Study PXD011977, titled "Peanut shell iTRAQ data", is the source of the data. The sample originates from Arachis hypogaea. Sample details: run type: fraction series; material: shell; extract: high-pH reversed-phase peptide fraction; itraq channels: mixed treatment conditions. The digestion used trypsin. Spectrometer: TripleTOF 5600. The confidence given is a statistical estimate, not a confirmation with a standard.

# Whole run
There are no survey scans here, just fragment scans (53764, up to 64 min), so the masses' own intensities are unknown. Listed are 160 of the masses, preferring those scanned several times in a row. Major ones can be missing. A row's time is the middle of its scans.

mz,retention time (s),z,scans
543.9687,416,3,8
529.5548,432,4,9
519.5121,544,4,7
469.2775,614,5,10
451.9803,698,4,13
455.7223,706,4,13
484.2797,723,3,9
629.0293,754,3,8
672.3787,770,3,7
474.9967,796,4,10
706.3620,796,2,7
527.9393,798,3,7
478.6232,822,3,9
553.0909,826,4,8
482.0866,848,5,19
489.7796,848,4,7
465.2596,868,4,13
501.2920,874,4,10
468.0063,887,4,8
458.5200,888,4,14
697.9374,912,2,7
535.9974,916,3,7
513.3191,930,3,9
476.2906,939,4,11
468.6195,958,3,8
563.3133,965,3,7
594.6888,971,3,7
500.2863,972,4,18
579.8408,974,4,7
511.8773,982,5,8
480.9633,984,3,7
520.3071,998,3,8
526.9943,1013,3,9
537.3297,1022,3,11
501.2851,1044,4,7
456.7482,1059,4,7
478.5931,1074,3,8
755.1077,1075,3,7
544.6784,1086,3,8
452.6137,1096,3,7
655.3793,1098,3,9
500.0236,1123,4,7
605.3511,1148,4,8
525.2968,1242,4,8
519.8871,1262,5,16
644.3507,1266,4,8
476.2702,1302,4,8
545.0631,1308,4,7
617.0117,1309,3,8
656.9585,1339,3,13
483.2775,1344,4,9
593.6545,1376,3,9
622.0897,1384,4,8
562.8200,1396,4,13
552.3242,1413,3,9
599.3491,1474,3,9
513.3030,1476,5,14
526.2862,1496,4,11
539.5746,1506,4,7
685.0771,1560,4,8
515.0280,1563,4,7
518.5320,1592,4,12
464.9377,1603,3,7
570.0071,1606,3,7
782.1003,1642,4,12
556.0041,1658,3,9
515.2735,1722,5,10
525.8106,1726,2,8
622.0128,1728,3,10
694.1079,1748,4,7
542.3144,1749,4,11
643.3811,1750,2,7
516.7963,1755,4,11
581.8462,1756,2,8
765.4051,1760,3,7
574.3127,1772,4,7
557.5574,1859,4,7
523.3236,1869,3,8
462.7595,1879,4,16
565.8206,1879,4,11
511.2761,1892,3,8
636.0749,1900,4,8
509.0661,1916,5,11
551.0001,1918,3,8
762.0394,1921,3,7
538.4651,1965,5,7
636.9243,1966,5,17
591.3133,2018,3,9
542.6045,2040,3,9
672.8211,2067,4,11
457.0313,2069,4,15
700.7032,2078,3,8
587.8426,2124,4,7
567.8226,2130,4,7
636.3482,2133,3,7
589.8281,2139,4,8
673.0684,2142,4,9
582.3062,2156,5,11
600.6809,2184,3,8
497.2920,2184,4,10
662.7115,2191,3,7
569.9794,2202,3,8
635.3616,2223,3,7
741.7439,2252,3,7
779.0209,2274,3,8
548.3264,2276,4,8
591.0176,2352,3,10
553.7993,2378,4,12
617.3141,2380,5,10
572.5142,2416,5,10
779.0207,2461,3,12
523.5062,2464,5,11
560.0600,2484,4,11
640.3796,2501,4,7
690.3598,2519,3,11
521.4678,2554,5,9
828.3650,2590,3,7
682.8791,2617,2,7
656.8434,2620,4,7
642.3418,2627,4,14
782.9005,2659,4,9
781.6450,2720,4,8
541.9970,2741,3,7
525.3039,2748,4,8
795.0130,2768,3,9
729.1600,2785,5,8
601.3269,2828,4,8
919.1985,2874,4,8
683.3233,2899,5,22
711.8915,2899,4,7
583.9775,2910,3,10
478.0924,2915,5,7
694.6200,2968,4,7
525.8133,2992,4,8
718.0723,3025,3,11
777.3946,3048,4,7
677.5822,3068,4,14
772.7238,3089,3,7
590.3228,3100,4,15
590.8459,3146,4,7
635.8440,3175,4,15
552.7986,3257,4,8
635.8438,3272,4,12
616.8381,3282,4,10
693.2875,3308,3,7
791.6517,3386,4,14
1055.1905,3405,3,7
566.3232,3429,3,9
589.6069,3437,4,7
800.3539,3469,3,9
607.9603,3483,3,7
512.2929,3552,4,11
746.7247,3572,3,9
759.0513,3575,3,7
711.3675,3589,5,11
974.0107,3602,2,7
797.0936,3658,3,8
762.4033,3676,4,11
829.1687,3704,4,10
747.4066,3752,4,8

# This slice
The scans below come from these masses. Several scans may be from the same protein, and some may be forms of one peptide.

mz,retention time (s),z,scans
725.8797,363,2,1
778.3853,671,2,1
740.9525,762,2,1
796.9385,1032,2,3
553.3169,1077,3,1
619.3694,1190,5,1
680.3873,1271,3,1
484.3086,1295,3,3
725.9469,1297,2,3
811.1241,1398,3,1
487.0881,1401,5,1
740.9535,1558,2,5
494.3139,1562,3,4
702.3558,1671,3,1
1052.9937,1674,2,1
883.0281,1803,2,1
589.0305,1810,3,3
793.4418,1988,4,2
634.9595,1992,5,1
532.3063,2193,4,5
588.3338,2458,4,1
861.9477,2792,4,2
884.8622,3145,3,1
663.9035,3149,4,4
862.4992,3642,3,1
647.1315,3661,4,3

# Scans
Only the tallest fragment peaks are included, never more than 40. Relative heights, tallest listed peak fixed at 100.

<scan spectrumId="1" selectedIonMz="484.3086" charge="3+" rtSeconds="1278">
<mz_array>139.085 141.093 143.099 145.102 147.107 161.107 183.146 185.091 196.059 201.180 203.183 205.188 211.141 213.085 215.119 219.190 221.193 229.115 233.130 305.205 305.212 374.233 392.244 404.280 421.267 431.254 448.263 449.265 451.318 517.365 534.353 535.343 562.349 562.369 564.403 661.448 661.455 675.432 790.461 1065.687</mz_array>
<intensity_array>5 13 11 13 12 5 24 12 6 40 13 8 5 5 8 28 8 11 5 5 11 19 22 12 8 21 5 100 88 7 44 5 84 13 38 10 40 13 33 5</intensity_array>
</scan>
Identified fragments:
m/z 451.318: y1
m/z 564.403: y2
m/z 661.455: y3
m/z 392.244: b1
m/z 449.265: b2
m/z 562.349: b3
m/z 675.432: b4
m/z 790.461: b5
m/z 431.254: b2-H2O
m/z 421.267: a2
m/z 534.353: a3
m/z 185.091: DP-CO internal
m/z 213.085: DP internal
m/z 305.212: whole tag
Ranked matches:
  (itraq8)-SGIIDPLK(itraq8) 0.99
Protein: Chaperonin CPN60-2 (Ahy_B09g098393, A0A444XRR8)

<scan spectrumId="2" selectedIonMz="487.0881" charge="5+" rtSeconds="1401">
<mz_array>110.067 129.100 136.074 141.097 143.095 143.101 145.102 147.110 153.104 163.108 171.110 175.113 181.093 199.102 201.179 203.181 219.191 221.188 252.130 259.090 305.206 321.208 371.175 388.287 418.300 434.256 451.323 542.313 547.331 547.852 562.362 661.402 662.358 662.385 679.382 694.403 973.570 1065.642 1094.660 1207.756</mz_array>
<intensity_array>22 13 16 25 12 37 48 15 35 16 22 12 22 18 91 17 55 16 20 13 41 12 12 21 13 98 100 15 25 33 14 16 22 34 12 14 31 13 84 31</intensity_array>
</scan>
Identified fragments:
m/z 451.323: y1
m/z 694.403: y3
m/z 434.256: b1
m/z 547.331: b2
m/z 662.358: b3
m/z 1094.660: b4
m/z 1207.756: b5
Ranked matches:
  (itraq8)-ELDK(itraq8)LPTANFDQK(itraq8) 0.99
Protein: Chaperonin CPN60-2 (Ahy_B09g098393, A0A444XRR8)

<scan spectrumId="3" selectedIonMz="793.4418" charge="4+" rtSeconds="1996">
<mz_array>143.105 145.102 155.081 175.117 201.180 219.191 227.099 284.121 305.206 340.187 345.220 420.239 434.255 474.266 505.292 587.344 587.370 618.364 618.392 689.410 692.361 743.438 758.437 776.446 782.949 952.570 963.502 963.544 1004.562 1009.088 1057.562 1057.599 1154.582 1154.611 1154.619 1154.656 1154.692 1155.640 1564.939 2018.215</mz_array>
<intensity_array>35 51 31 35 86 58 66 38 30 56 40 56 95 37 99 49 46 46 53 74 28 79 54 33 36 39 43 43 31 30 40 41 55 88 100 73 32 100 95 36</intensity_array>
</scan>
Identified fragments:
m/z 175.117: y1
m/z 345.220: y3
m/z 474.266: y4
m/z 587.344: y5
m/z 743.438: y7
m/z 1057.562: y10
m/z 1154.619: y11
m/z 434.255: b1
m/z 505.292: b2
m/z 689.410: b4
m/z 776.446: b5
m/z 1004.562: b7
m/z 1564.939: b9
m/z 782.949: b9^2
m/z 952.570: b12^2
m/z 1009.088: b13^2
m/z 1057.599: b14^2
m/z 758.437: b5-H2O
m/z 155.081: PG internal
m/z 284.121: PGE internal
m/z 340.187: PEI internal
Ranked matches:
  (itraq8)-EALASVEQK(itraq8)PEIIPGEQGVIEVAR 0.99
Protein: 1-deoxy-D-xylulose-5-phosphate reductoisomerase (Ahy_A01g001970, A0A445EQ23)

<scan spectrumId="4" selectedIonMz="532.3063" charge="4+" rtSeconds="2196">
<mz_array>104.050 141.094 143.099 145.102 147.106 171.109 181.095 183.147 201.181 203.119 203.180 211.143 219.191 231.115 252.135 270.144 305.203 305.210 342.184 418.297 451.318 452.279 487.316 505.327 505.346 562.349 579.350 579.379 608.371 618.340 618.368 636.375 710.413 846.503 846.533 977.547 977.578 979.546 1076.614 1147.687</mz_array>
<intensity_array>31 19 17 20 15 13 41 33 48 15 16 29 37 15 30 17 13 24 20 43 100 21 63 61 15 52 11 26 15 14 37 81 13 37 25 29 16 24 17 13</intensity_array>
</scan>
Identified fragments:
m/z 451.318: y1
m/z 579.379: y2
m/z 710.413: y3
m/z 979.546: y6
m/z 418.297: b1
m/z 505.327: b2
m/z 636.375: b3
m/z 846.503: b5
m/z 977.547: b6
m/z 1076.614: b7
m/z 562.349: y2-NH3
m/z 487.316: b2-H2O
m/z 618.368: b3-H2O
m/z 608.371: a3
m/z 183.147: PI-CO internal
m/z 203.119: MV-CO internal
m/z 211.143: PI internal
m/z 231.115: MV internal
m/z 252.135: APT-H2O internal
m/z 270.144: APT internal
m/z 342.184: MPI internal
m/z 104.050: imm(M)
Ranked matches:
  (itraq8)-ISMPIMVAPTAMQK(itraq8) 0.99
Protein: (S)-2-hydroxy-acid oxidase (Ahy_B03g061888, A0A444ZSC4)

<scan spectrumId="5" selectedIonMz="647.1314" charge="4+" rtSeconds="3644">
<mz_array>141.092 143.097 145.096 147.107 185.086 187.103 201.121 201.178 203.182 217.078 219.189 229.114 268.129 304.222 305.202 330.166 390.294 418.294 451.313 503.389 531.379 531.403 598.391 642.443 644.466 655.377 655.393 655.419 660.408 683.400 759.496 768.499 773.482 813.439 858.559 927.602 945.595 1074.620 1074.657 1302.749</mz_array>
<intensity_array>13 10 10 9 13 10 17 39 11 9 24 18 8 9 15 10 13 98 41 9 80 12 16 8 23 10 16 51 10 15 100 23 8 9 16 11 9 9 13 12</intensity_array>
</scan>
Identified fragments:
m/z 451.313: y1
m/z 598.391: y2
m/z 655.419: y3
m/z 768.499: y4
m/z 418.294: b1
m/z 531.379: b2
m/z 644.466: b3
m/z 759.496: b4
m/z 858.559: b5
m/z 945.595: b6
m/z 1074.620: b7
m/z 1302.749: b9
m/z 503.389: a2
m/z 330.166: SEI internal
Ranked matches:
  (itraq8)-ILIDVSEIDLTTTVLGFK(itraq8) 0.99
Protein: (S)-2-hydroxy-acid oxidase (Ahy_B03g061888, A0A444ZSC4)

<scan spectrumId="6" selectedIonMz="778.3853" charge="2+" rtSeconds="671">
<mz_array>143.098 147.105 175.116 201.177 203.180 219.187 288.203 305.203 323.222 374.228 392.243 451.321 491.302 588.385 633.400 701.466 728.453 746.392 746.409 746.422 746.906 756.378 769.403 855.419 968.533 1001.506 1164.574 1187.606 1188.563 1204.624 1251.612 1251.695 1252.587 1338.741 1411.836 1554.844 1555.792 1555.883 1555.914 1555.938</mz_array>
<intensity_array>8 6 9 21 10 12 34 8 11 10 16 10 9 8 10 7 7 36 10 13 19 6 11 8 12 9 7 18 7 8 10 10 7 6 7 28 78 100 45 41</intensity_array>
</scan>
Identified fragments:
m/z 175.116: y1
m/z 288.203: y2
m/z 392.243: b1
m/z 769.403: p-H2O^2
m/z 1555.792: p
Ranked matches:
  (itraq8)-SVAAGMNAM(ox)DLR 0.50
  (itraq8)-SVAAGM(ox)NAMDLR 0.40
The peaks do not settle the modification site.
Protein: Chaperonin CPN60-2 (Ahy_B09g098393, A0A444XRR8)

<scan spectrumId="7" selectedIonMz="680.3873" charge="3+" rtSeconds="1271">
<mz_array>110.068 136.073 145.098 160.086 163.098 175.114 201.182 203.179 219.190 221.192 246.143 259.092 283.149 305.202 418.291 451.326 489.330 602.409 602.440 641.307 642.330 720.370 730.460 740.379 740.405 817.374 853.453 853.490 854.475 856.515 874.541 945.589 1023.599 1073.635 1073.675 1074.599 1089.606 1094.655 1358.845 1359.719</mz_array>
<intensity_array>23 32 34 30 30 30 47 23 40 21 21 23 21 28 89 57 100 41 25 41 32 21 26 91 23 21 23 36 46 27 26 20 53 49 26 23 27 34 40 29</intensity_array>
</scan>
Identified fragments:
m/z 175.114: y1
m/z 641.307: y6
m/z 740.379: y7
m/z 853.453: y8
m/z 418.291: b1
m/z 489.330: b2
m/z 602.409: b3
m/z 730.460: b4
m/z 874.541: b6
m/z 1073.635: b9
m/z 856.515: b6-H2O
m/z 110.068: imm(H)
Ranked matches:
  (itraq8)-IAIQSGAAGIIVSNHGAR 0.90
Protein: (S)-2-hydroxy-acid oxidase (Ahy_B03g061888, A0A444ZSC4)

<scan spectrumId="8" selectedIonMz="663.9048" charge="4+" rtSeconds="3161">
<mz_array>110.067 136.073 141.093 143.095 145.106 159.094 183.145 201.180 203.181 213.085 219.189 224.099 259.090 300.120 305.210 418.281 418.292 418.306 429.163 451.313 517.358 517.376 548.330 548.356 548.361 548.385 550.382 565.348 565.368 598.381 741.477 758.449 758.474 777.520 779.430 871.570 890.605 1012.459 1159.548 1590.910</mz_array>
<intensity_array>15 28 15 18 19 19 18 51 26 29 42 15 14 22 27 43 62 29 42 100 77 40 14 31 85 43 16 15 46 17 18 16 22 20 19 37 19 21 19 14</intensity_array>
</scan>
Identified fragments:
m/z 451.313: y1
m/z 565.368: y2
m/z 777.520: y4
m/z 890.605: y5
m/z 418.292: b1
m/z 517.358: b2
m/z 758.474: b5
m/z 871.570: b6
m/z 548.330: y2-NH3
m/z 550.382: y7-NH3^2
Ranked matches:
  (itraq8)-IVPGSLPSPTEGPIILLVNK(itraq8) 0.90
Protein: CBM20 domain-containing protein (Ahy_B09g099418, A0A444XTP1)

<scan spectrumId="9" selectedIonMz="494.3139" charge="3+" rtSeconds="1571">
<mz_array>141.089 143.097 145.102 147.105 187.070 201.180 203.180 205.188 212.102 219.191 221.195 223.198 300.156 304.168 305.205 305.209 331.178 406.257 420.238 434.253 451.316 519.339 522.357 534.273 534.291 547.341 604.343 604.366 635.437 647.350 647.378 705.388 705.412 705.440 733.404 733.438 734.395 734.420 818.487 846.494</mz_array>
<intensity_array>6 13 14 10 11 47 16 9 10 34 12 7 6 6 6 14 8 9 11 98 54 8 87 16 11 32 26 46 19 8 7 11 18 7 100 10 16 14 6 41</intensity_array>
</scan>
Identified fragments:
m/z 451.316: y1
m/z 522.357: y2
m/z 635.437: y3
m/z 434.253: b1
m/z 547.341: b2
m/z 604.366: b3
m/z 733.404: b4
m/z 846.494: b5
m/z 406.257: a1
m/z 519.339: a2
m/z 705.412: a4
m/z 187.070: GE internal
m/z 300.156: IGE internal
Ranked matches:
  (itraq8)-EIGELIAK(itraq8) 0.99
Protein: Chaperonin CPN60-2 (Ahy_B09g098393, A0A444XRR8)

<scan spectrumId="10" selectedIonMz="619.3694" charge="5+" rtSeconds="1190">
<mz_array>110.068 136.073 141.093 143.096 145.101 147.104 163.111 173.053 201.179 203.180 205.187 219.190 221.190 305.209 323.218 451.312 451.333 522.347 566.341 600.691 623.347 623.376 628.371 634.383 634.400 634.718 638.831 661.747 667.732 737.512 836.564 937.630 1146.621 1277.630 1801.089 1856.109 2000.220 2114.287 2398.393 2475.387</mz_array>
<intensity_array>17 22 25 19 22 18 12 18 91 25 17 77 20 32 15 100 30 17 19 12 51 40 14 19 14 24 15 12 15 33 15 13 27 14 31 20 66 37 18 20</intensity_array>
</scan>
Identified fragments:
m/z 451.312: y1
m/z 566.341: y2
m/z 623.376: y3
m/z 737.512: b1
m/z 937.630: b3
m/z 634.383: b9^3
m/z 2000.220: b10
m/z 2398.393: b14
m/z 634.718: b9^3 M+1
Ranked matches:
  (itraq8)-K(itraq8)VTISK(itraq8)DDTVILDGAGDK(itraq8) via the M+1 peak 0.80
Protein: Chaperonin CPN60-2 (Ahy_B09g098393, A0A444XRR8), if the peptide is right

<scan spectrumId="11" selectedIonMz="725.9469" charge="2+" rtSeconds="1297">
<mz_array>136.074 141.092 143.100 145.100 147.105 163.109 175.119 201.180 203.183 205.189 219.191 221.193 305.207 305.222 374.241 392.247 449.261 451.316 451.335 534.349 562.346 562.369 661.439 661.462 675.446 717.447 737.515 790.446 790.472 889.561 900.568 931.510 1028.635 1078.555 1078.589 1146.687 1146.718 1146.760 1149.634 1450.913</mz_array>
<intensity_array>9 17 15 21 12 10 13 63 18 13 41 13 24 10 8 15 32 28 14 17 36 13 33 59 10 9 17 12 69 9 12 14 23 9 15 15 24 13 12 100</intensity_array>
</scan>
The same neutral mass as scan 1, at another charge and at about the same time. Recurring here: scan 1's b1, b2, b3, b4, b5, y1 and y3.
Identified fragments:
m/z 451.316: y1
m/z 661.462: y3
m/z 889.561: y5
m/z 392.247: b1
m/z 449.261: b2
m/z 562.346: b3
m/z 675.446: b4
m/z 790.472: b5
m/z 534.349: a3
m/z 717.447: p-NH3^2
m/z 1450.913: p
Ranked matches:
  (itraq8)-SGIIDPLK(itraq8) 0.95
Protein: Chaperonin CPN60-2 (Ahy_B09g098393, A0A444XRR8)

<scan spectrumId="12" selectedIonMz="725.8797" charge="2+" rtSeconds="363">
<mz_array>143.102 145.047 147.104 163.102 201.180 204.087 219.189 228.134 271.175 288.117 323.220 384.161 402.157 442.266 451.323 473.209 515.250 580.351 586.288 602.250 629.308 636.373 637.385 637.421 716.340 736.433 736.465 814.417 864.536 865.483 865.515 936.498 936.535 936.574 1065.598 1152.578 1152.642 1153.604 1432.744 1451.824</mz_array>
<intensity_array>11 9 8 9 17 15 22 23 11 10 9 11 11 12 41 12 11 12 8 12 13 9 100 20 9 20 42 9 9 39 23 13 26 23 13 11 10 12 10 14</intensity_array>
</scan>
Identified fragments:
m/z 451.323: y1
m/z 580.351: y2
m/z 637.385: y3
m/z 736.465: y4
m/z 865.483: y5
m/z 936.535: y6
m/z 228.134: b3
m/z 515.250: b6
m/z 586.288: b7
Ranked matches:
  IGGASEAEVGEK(itraq8) 0.99
Protein: Chaperonin CPN60-2 (Ahy_B09g098393, A0A444XRR8)

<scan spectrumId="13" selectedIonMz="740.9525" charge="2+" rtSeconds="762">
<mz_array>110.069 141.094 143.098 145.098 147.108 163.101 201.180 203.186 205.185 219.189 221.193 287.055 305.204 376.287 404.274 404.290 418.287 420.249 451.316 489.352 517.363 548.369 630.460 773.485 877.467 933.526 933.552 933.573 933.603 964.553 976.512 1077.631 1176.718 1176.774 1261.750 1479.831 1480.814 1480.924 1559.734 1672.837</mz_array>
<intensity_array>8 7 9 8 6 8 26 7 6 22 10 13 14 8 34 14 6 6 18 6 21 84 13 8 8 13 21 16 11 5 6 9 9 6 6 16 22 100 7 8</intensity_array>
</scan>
Identified fragments:
m/z 451.316: y1
m/z 548.369: y2
m/z 964.553: y6
m/z 1077.631: y7
m/z 404.274: b1
m/z 517.363: b2
m/z 933.552: b6
m/z 376.287: a1
Ranked matches:
  (itraq8)-VILTSDPK(itraq8) 0.98
Protein: Ubiquitin-fold modifier 1 (Ahy_A07g033638, A0A445CA21)

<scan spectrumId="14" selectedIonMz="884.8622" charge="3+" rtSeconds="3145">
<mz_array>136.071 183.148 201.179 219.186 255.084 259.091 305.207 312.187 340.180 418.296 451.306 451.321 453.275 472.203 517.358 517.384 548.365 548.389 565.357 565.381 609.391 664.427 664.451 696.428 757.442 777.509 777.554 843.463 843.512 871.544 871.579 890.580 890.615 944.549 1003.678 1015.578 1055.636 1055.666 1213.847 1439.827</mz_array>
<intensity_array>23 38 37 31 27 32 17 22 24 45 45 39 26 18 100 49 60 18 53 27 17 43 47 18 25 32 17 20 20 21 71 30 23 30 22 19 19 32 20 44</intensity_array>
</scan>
Same neutral mass as scan 8, at another charge and at about the same time. The peaks in common include that scan's b1, b2, y1, y2 and y4.
Identified fragments:
m/z 451.321: y1
m/z 565.357: y2
m/z 664.427: y3
m/z 777.509: y4
m/z 1003.678: y6
m/z 418.296: b1
m/z 517.358: b2
m/z 871.544: b6
m/z 1055.636: b8
Ranked matches:
  (itraq8)-IVPGSLPSPTEGPIILLVNK(itraq8) 0.99
Protein: CBM20 domain-containing protein (Ahy_B09g099418, A0A444XTP1)

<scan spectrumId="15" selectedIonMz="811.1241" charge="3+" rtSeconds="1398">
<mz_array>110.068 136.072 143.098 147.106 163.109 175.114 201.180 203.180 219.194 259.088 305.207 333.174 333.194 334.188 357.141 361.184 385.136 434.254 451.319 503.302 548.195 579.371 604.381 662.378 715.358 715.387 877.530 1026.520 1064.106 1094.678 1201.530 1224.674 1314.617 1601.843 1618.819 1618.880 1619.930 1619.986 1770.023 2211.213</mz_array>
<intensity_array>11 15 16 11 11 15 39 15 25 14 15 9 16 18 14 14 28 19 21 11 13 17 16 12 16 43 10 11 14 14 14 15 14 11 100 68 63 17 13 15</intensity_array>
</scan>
The same neutral mass as scan 2, in a different charge state and at about the same time. Recurring here: that scan's b1, b4 and y1.
Identified fragments:
m/z 451.319: y1
m/z 579.371: y2
m/z 1224.674: y8
m/z 1770.023: y10
m/z 434.254: b1
m/z 662.378: b3
m/z 1094.678: b4
m/z 604.381: b5^2
Ranked matches:
  (itraq8)-ELDK(itraq8)LPTANFDQK(itraq8) 0.99
Protein: Chaperonin CPN60-2 (Ahy_B09g098393, A0A444XRR8)

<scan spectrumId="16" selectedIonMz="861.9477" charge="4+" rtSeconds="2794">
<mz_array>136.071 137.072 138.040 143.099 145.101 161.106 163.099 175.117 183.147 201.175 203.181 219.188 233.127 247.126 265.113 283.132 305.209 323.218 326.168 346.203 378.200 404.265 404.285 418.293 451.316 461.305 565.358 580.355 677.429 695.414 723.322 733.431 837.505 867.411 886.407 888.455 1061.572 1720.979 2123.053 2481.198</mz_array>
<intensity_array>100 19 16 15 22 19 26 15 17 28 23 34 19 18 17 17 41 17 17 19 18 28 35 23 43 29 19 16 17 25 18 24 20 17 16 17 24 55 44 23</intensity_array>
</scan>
Identified fragments: -
Ranked matches: unassigned

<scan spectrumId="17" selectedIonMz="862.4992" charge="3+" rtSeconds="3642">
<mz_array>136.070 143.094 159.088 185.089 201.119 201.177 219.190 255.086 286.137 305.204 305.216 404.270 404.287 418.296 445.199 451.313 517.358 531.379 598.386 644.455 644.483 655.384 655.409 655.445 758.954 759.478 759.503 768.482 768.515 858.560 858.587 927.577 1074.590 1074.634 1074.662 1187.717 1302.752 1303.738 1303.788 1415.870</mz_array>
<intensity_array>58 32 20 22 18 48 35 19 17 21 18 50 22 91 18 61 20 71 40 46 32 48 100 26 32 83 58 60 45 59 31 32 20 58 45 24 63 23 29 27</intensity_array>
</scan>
The same neutral mass as scan 5, in a different charge state and at about the same time. The peaks in common include scan 5's b4, b5, b7, b9, y1, y2, y3 and y4.
Identified fragments:
m/z 451.313: y1
m/z 598.386: y2
m/z 655.409: y3
m/z 768.482: y4
m/z 418.296: b1
m/z 531.379: b2
m/z 644.455: b3
m/z 759.503: b4
m/z 858.560: b5
m/z 1074.634: b7
m/z 1187.717: b8
m/z 1302.752: b9
m/z 927.577: b6-H2O
Ranked matches:
  (itraq8)-ILIDVSEIDLTTTVLGFK(itraq8) 0.99
Protein: (S)-2-hydroxy-acid oxidase (Ahy_B03g061888, A0A444ZSC4)

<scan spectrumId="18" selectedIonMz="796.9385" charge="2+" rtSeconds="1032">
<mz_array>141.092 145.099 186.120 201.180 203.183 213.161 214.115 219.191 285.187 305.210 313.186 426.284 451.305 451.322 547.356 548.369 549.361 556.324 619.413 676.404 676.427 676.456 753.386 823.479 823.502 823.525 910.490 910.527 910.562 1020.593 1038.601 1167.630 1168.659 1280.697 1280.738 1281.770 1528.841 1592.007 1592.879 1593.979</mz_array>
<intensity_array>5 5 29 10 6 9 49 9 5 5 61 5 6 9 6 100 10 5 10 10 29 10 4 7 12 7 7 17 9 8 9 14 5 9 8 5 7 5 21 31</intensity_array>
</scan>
Identified fragments:
m/z 451.322: y1
m/z 548.369: y2
m/z 619.413: y3
m/z 676.427: y4
m/z 823.502: y5
m/z 910.527: y6
m/z 1038.601: y7
m/z 1167.630: y8
m/z 1280.697: y9
m/z 214.115: b2
m/z 313.186: b3
m/z 1020.593: y7-H2O
m/z 753.386: b7-NH3
m/z 285.187: a3
m/z 213.161: VI internal
m/z 305.210: whole tag
Ranked matches:
  NVVIEQSFGAPK(itraq8) 0.99
Protein: Chaperonin CPN60-2 (Ahy_B09g098393, A0A444XRR8)

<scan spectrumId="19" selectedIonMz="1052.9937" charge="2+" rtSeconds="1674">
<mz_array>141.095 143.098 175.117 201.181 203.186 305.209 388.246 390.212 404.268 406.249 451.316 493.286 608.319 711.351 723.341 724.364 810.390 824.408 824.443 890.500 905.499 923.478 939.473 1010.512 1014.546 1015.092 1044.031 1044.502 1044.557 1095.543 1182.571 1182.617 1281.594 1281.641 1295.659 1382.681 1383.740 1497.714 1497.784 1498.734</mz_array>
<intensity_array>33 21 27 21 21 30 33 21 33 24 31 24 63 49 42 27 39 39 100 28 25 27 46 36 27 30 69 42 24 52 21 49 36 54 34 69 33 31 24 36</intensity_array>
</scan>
Identified fragments:
m/z 175.117: y1
m/z 390.212: y4
m/z 711.351: y7
m/z 1095.543: y11
m/z 1182.571: y12
m/z 1295.659: y13
m/z 1382.681: y14
m/z 1497.714: y15
m/z 493.286: b2
m/z 608.319: b3
m/z 723.341: b4
m/z 810.390: b5
m/z 923.478: b6
m/z 1010.512: b7
m/z 1281.594: b10
m/z 1044.031: p-H2O^2
m/z 1044.502: p-NH3^2
Ranked matches:
  (itraq8)-TSDDSLSGVDISSFSAGR 0.99
Protein: CBM20 domain-containing protein (Ahy_B09g099418, A0A444XTP1)

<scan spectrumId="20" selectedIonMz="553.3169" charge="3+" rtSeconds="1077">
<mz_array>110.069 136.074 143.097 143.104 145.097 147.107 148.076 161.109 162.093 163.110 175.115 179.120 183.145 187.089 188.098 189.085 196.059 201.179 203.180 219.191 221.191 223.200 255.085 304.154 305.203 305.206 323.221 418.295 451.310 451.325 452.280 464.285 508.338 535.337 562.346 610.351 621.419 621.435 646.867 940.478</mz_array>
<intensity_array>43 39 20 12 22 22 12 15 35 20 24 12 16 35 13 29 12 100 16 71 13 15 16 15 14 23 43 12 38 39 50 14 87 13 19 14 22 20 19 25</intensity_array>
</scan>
Identified fragments:
m/z 451.325: y1
m/z 508.338: y2
m/z 621.419: y3
m/z 452.280: b1
m/z 610.351: b3
m/z 940.478: b6
Ranked matches:
  (itraq8)-FTGTNDPLGK(itraq8) 0.99
Protein: NAD(P)-binding domain-containing protein (Ahy_A03g010360, A0A445DLX2)

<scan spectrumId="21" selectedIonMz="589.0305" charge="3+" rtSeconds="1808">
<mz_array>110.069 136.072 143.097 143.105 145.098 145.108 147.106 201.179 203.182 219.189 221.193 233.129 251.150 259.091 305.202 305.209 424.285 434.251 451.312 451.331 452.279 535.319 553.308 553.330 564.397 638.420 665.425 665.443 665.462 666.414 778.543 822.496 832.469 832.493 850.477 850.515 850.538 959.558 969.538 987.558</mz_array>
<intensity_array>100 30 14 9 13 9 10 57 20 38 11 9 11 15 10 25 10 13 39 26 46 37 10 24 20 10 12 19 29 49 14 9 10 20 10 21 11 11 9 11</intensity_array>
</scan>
Identified fragments:
m/z 451.312: y1
m/z 564.397: y2
m/z 665.443: y3
m/z 778.543: y4
m/z 452.279: b1
m/z 553.330: b2
m/z 666.414: b3
m/z 987.558: b6
m/z 535.319: b2-H2O
m/z 832.493: b5-H2O
m/z 969.538: b6-H2O
m/z 424.285: a1
m/z 638.420: a3
m/z 959.558: a6
m/z 251.150: HL internal
m/z 110.069: imm(H)
Ranked matches:
  (itraq8)-FTLPSHLTLK(itraq8) 0.99
Protein: (S)-2-hydroxy-acid oxidase (Ahy_B03g061888, A0A444ZSC4)

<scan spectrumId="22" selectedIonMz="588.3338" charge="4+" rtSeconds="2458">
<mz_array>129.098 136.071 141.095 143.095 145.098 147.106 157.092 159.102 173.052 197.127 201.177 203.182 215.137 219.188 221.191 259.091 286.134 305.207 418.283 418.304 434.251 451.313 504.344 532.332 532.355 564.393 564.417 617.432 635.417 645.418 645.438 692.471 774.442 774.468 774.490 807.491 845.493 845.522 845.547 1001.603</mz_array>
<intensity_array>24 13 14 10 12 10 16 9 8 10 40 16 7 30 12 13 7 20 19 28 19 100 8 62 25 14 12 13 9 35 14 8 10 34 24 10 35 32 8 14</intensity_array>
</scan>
Identified fragments:
m/z 451.313: y1
m/z 564.393: y2
m/z 692.471: y4
m/z 418.304: b1
m/z 532.332: b2
m/z 645.418: b3
m/z 774.468: b4
m/z 845.493: b5
m/z 1001.603: b7
m/z 504.344: a2
m/z 617.432: a3
m/z 305.207: whole tag
Ranked matches:
  (itraq8)-LNLEAVGVELDSNGAIK(itraq8) 0.99
Protein: Glutathione reductase (Ahy_A05g021745, A0A445CYF4)

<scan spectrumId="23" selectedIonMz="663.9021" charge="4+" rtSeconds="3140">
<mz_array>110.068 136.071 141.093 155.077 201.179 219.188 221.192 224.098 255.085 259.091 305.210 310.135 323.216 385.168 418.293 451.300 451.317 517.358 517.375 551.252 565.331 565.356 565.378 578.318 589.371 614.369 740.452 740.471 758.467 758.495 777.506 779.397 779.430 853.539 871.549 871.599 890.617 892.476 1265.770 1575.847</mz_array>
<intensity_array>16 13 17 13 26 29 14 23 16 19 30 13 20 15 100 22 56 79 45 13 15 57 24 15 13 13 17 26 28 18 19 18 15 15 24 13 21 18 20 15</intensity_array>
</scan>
Same precursor as scan 8 and at about the same time. Shared peaks include scan 8's b1, b2, b5, y1, y2 and y4.
Identified fragments:
m/z 451.317: y1
m/z 565.356: y2
m/z 777.506: y4
m/z 418.293: b1
m/z 517.358: b2
m/z 758.467: b5
m/z 871.549: b6
m/z 740.452: b5-H2O
m/z 853.539: b6-H2O
m/z 385.168: PTEG internal
m/z 305.210: whole tag
Ranked matches:
  (itraq8)-IVPGSLPSPTEGPIILLVNK(itraq8) 0.90
Protein: CBM20 domain-containing protein (Ahy_B09g099418, A0A444XTP1)

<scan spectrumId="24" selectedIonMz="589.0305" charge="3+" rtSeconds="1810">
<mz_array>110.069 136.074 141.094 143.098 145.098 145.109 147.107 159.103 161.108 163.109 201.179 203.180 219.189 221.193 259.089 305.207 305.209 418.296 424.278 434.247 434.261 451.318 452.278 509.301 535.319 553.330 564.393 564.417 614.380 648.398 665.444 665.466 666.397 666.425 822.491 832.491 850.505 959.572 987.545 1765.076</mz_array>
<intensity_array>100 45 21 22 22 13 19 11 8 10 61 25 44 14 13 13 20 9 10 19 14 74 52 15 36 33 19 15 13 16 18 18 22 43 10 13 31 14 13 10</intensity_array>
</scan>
The same precursor as scan 21 and at about the same time. Shared peaks include that scan's b1, b2, b3, b6, y1, y2 and y3.
Identified fragments:
m/z 451.318: y1
m/z 564.393: y2
m/z 665.444: y3
m/z 452.278: b1
m/z 553.330: b2
m/z 666.425: b3
m/z 850.505: b5
m/z 987.545: b6
m/z 535.319: b2-H2O
m/z 648.398: b3-H2O
m/z 832.491: b5-H2O
m/z 1765.076: p
m/z 110.069: imm(H)
m/z 305.209: whole tag
Ranked matches:
  (itraq8)-FTLPSHLTLK(itraq8) 0.99
Protein: (S)-2-hydroxy-acid oxidase (Ahy_B03g061888, A0A444ZSC4)

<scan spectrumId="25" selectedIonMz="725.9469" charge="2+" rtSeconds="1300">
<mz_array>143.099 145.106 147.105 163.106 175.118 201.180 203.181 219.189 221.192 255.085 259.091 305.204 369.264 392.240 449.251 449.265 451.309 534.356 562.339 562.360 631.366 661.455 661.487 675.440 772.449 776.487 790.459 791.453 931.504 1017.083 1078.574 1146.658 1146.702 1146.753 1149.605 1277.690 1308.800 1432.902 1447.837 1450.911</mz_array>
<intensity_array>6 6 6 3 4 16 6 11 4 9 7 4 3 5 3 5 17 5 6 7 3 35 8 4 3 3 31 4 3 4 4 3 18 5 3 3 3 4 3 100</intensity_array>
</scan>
The same precursor as scan 11 and at about the same time. Shared peaks include scan 11's b1, b2, b4, b5 and y3.
Identified fragments:
m/z 661.455: y3
m/z 776.487: y4
m/z 392.240: b1
m/z 449.265: b2
m/z 562.360: b3
m/z 675.440: b4
m/z 790.459: b5
m/z 772.449: b5-H2O
m/z 534.356: a3
m/z 1450.911: p
Ranked matches:
  (itraq8)-SGIIDPLK(itraq8) 0.98
Protein: Chaperonin CPN60-2 (Ahy_B09g098393, A0A444XRR8)

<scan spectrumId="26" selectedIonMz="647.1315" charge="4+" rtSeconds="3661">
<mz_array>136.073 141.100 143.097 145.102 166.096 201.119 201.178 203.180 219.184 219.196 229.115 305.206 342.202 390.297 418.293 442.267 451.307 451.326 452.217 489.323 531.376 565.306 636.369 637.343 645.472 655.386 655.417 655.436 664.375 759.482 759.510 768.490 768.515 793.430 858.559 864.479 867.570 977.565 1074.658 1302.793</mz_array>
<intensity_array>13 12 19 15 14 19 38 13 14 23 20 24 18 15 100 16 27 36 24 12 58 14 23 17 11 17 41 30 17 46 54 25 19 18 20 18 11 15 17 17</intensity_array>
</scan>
The same precursor as scan 5 and at about the same time. Shared peaks include scan 5's b1, b2, b4, b5, y3 and y4.
Identified fragments:
m/z 451.326: y1
m/z 655.417: y3
m/z 768.490: y4
m/z 867.570: y5
m/z 864.479: y13^2
m/z 418.293: b1
m/z 531.376: b2
m/z 759.482: b4
m/z 858.559: b5
m/z 390.297: a1
m/z 342.202: LID internal
Ranked matches:
  (itraq8)-ILIDVSEIDLTTTVLGFK(itraq8) 0.90
Protein: (S)-2-hydroxy-acid oxidase (Ahy_B03g061888, A0A444ZSC4)

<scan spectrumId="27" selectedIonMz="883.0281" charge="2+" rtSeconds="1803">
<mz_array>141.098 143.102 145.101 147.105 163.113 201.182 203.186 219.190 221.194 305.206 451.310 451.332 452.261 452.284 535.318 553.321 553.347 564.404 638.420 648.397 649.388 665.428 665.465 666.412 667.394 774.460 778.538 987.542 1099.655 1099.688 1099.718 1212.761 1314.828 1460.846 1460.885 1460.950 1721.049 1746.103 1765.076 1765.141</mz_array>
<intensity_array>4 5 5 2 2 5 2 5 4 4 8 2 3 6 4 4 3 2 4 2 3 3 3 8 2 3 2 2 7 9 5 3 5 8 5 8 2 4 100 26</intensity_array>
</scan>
Same neutral mass as scan 21, at another charge and at about the same time. The peaks in common include that scan's b1, b2, b3, b6, y1, y2 and y4.
Identified fragments:
m/z 451.310: y1
m/z 564.404: y2
m/z 778.538: y4
m/z 1099.688: y7
m/z 1212.761: y8
m/z 452.284: b1
m/z 553.321: b2
m/z 666.412: b3
m/z 987.542: b6
m/z 535.318: b2-H2O
m/z 648.397: b3-H2O
m/z 638.420: a3
m/z 1765.076: p
Ranked matches:
  (itraq8)-FTLPSHLTLK(itraq8) 0.99
Protein: (S)-2-hydroxy-acid oxidase (Ahy_B03g061888, A0A444ZSC4)

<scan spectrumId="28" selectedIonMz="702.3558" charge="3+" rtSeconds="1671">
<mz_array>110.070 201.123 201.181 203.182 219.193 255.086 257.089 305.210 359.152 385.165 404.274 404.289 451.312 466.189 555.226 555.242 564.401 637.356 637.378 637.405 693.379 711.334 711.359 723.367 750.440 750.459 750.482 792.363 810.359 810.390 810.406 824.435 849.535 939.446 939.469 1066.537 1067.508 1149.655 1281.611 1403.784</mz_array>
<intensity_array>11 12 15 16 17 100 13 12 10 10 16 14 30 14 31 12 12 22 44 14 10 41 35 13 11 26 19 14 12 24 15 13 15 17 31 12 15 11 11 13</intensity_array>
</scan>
The same neutral mass as scan 19, in a different charge state and at about the same time. Recurring here: scan 19's b5, b10 and y7.
Identified fragments:
m/z 711.334: y7
m/z 824.435: y8
m/z 939.446: y9
m/z 810.390: b5
m/z 1067.508: b8
m/z 1281.611: b10
m/z 792.363: b5-H2O
m/z 305.210: whole tag
Ranked matches:
  (itraq8)-TSDDSLSGVDISSFSAGR 0.90
Protein: CBM20 domain-containing protein (Ahy_B09g099418, A0A444XTP1)

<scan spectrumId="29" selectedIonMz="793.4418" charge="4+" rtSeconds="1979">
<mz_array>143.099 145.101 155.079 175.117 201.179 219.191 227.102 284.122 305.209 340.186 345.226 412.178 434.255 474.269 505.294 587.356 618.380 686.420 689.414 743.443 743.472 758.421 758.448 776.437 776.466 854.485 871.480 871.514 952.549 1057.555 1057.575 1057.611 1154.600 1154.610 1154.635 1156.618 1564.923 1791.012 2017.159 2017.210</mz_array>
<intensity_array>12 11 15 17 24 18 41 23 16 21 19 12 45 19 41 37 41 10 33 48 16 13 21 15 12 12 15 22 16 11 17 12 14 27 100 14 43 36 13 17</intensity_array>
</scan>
Same precursor as scan 3 and at about the same time. The peaks in common include that scan's b14^2, y1, y3, y4, y5, y7, y10 and y11.
Identified fragments:
m/z 175.117: y1
m/z 345.226: y3
m/z 474.269: y4
m/z 587.356: y5
m/z 686.420: y6
m/z 743.443: y7
m/z 871.514: y8
m/z 1057.555: y10
m/z 1154.610: y11
m/z 434.255: b1
m/z 505.294: b2
m/z 618.380: b3
m/z 689.414: b4
m/z 776.437: b5
m/z 1564.923: b9
m/z 1791.012: b11
m/z 952.549: b12^2
m/z 2017.159: b13
m/z 1057.611: b14^2
m/z 854.485: y8-NH3
m/z 758.448: b5-H2O
m/z 227.102: PE internal
m/z 284.122: PGE internal
m/z 340.186: PEI internal
Ranked matches:
  (itraq8)-EALASVEQK(itraq8)PEIIPGEQGVIEVAR 0.99
Protein: 1-deoxy-D-xylulose-5-phosphate reductoisomerase (Ahy_A01g001970, A0A445EQ23)

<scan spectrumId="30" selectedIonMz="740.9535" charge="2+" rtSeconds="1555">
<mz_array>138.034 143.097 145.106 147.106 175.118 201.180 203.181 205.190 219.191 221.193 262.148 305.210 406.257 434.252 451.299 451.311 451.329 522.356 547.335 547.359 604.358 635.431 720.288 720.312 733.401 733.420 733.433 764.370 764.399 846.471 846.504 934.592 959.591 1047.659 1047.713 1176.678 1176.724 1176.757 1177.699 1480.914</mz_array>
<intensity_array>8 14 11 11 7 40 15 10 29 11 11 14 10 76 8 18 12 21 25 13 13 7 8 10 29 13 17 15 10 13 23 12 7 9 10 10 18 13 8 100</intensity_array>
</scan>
Same neutral mass as scan 9, at another charge and at about the same time. Recurring here: scan 9's b1, b2, b3, b4, y1, y2 and y3.
Identified fragments:
m/z 451.311: y1
m/z 522.356: y2
m/z 635.431: y3
m/z 934.592: y6
m/z 1047.659: y7
m/z 434.252: b1
m/z 547.335: b2
m/z 604.358: b3
m/z 733.401: b4
m/z 846.471: b5
m/z 406.257: a1
m/z 1480.914: p
m/z 305.210: whole tag
Ranked matches:
  (itraq8)-EIGELIAK(itraq8) 0.99
Protein: Chaperonin CPN60-2 (Ahy_B09g098393, A0A444XRR8)

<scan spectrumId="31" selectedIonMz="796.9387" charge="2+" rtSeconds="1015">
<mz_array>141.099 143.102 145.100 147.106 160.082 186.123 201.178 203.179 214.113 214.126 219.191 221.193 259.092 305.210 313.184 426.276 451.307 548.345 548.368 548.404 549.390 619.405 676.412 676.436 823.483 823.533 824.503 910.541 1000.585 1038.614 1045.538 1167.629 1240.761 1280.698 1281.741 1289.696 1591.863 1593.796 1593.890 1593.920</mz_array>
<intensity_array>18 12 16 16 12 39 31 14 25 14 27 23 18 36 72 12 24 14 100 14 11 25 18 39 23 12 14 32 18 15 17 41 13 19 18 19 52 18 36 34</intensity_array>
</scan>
The same precursor as scan 18 and at about the same time. Shared peaks include that scan's b3, y2, y3, y4, y6, y8 and y9.
Identified fragments:
m/z 548.368: y2
m/z 619.405: y3
m/z 676.436: y4
m/z 823.483: y5
m/z 910.541: y6
m/z 1167.629: y8
m/z 1280.698: y9
m/z 313.184: b3
m/z 426.276: b4
m/z 1045.538: b10
m/z 186.123: a2
m/z 305.210: whole tag
Ranked matches:
  NVVIEQSFGAPK(itraq8) 0.99
Protein: Chaperonin CPN60-2 (Ahy_B09g098393, A0A444XRR8)

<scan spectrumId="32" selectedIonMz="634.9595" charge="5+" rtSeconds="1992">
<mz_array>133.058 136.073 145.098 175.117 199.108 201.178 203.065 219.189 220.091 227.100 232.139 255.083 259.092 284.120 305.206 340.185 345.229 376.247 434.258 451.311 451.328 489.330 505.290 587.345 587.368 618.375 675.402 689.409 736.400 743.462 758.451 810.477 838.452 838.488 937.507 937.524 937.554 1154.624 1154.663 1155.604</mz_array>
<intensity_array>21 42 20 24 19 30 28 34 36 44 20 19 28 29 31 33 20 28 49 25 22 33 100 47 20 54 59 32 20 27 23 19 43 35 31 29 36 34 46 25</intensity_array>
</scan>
Same neutral mass as scan 3, in a different charge state and at about the same time. The peaks in common include scan 3's b1, b2, b4, y1, y3, y5 and y11.
Identified fragments:
m/z 175.117: y1
m/z 345.229: y3
m/z 587.345: y5
m/z 1154.624: y11
m/z 434.258: b1
m/z 505.290: b2
m/z 618.375: b3
m/z 689.409: b4
m/z 340.185: PEI internal
Ranked matches:
  (itraq8)-EALASVEQK(itraq8)PEIIPGEQGVIEVAR 0.90
Protein: 1-deoxy-D-xylulose-5-phosphate reductoisomerase (Ahy_A01g001970, A0A445EQ23)

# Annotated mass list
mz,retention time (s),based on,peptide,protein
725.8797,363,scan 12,IGGASEAEVGEK(itraq8),Chaperonin CPN60-2 (A0A444XRR8)
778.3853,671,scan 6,(itraq8)-SVAAGMNAM(ox)DLR (site uncertain),Chaperonin CPN60-2 (A0A444XRR8)
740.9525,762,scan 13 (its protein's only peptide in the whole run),(itraq8)-VILTSDPK(itraq8),Ubiquitin-fold modifier 1 (A0A445CA21) (rests on one peptide)
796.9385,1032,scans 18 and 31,NVVIEQSFGAPK(itraq8),Chaperonin CPN60-2 (A0A444XRR8)
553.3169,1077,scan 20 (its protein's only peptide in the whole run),(itraq8)-FTGTNDPLGK(itraq8),NAD(P)-binding domain-containing protein (A0A445DLX2) (rests on one peptide)
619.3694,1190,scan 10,(itraq8)-K(itraq8)VTISK(itraq8)DDTVILDGAGDK(itraq8) via the M+1 peak (uncertain),"Chaperonin CPN60-2 (A0A444XRR8), if the peptide is right"
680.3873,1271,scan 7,(itraq8)-IAIQSGAAGIIVSNHGAR,(S)-2-hydroxy-acid oxidase (A0A444ZSC4)
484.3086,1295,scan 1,(itraq8)-SGIIDPLK(itraq8),Chaperonin CPN60-2 (A0A444XRR8)
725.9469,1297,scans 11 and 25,(itraq8)-SGIIDPLK(itraq8),Chaperonin CPN60-2 (A0A444XRR8)
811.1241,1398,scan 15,(itraq8)-ELDK(itraq8)LPTANFDQK(itraq8),Chaperonin CPN60-2 (A0A444XRR8)
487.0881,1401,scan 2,(itraq8)-ELDK(itraq8)LPTANFDQK(itraq8),Chaperonin CPN60-2 (A0A444XRR8)
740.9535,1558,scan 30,(itraq8)-EIGELIAK(itraq8),Chaperonin CPN60-2 (A0A444XRR8)
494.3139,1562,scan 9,(itraq8)-EIGELIAK(itraq8),Chaperonin CPN60-2 (A0A444XRR8)
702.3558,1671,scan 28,(itraq8)-TSDDSLSGVDISSFSAGR,CBM20 domain-containing protein (A0A444XTP1)
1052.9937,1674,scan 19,(itraq8)-TSDDSLSGVDISSFSAGR,CBM20 domain-containing protein (A0A444XTP1)
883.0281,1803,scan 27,(itraq8)-FTLPSHLTLK(itraq8),(S)-2-hydroxy-acid oxidase (A0A444ZSC4)
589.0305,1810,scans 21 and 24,(itraq8)-FTLPSHLTLK(itraq8),(S)-2-hydroxy-acid oxidase (A0A444ZSC4)
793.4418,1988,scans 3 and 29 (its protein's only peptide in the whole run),(itraq8)-EALASVEQK(itraq8)PEIIPGEQGVIEVAR,1-deoxy-D-xylulose-5-phosphate reductoisomerase (A0A445EQ23) (rests on one peptide)
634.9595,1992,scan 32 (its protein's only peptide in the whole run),(itraq8)-EALASVEQK(itraq8)PEIIPGEQGVIEVAR,1-deoxy-D-xylulose-5-phosphate reductoisomerase (A0A445EQ23) (rests on one peptide)
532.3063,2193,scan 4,(itraq8)-ISMPIMVAPTAMQK(itraq8),(S)-2-hydroxy-acid oxidase (A0A444ZSC4)
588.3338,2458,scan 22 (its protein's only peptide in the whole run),(itraq8)-LNLEAVGVELDSNGAIK(itraq8),Glutathione reductase (A0A445CYF4) (rests on one peptide)
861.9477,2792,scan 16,unlabelled,-
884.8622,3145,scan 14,(itraq8)-IVPGSLPSPTEGPIILLVNK(itraq8),CBM20 domain-containing protein (A0A444XTP1)
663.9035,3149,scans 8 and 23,(itraq8)-IVPGSLPSPTEGPIILLVNK(itraq8),CBM20 domain-containing protein (A0A444XTP1)
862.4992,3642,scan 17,(itraq8)-ILIDVSEIDLTTTVLGFK(itraq8),(S)-2-hydroxy-acid oxidase (A0A444ZSC4)
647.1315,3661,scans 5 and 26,(itraq8)-ILIDVSEIDLTTTVLGFK(itraq8),(S)-2-hydroxy-acid oxidase (A0A444ZSC4)

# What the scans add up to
- Scans 1, 2, 6, 9, 11, 12, 15, 18, 25, 30 and 31: 6 peptides of Chaperonin CPN60-2 (Ahy_B09g098393, A0A444XRR8). These scans cover residues 68-79, 137-148, 188-195, 412-423, 456-468 and 523-530 of its 580 residues. Scan 10 may belong here too.
- Scans 4, 5, 7, 17, 21, 24, 26 and 27: 4 peptides of (S)-2-hydroxy-acid oxidase (Ahy_B03g061888, A0A444ZSC4). These scans cover residues 141-172, 262-271 and 330-347 of its 457 residues.
- Scans 8, 14, 19, 23 and 28: 2 peptides of CBM20 domain-containing protein (Ahy_B09g099418, A0A444XTP1). These scans cover residues 728-747 and 861-878 of its 1222 residues.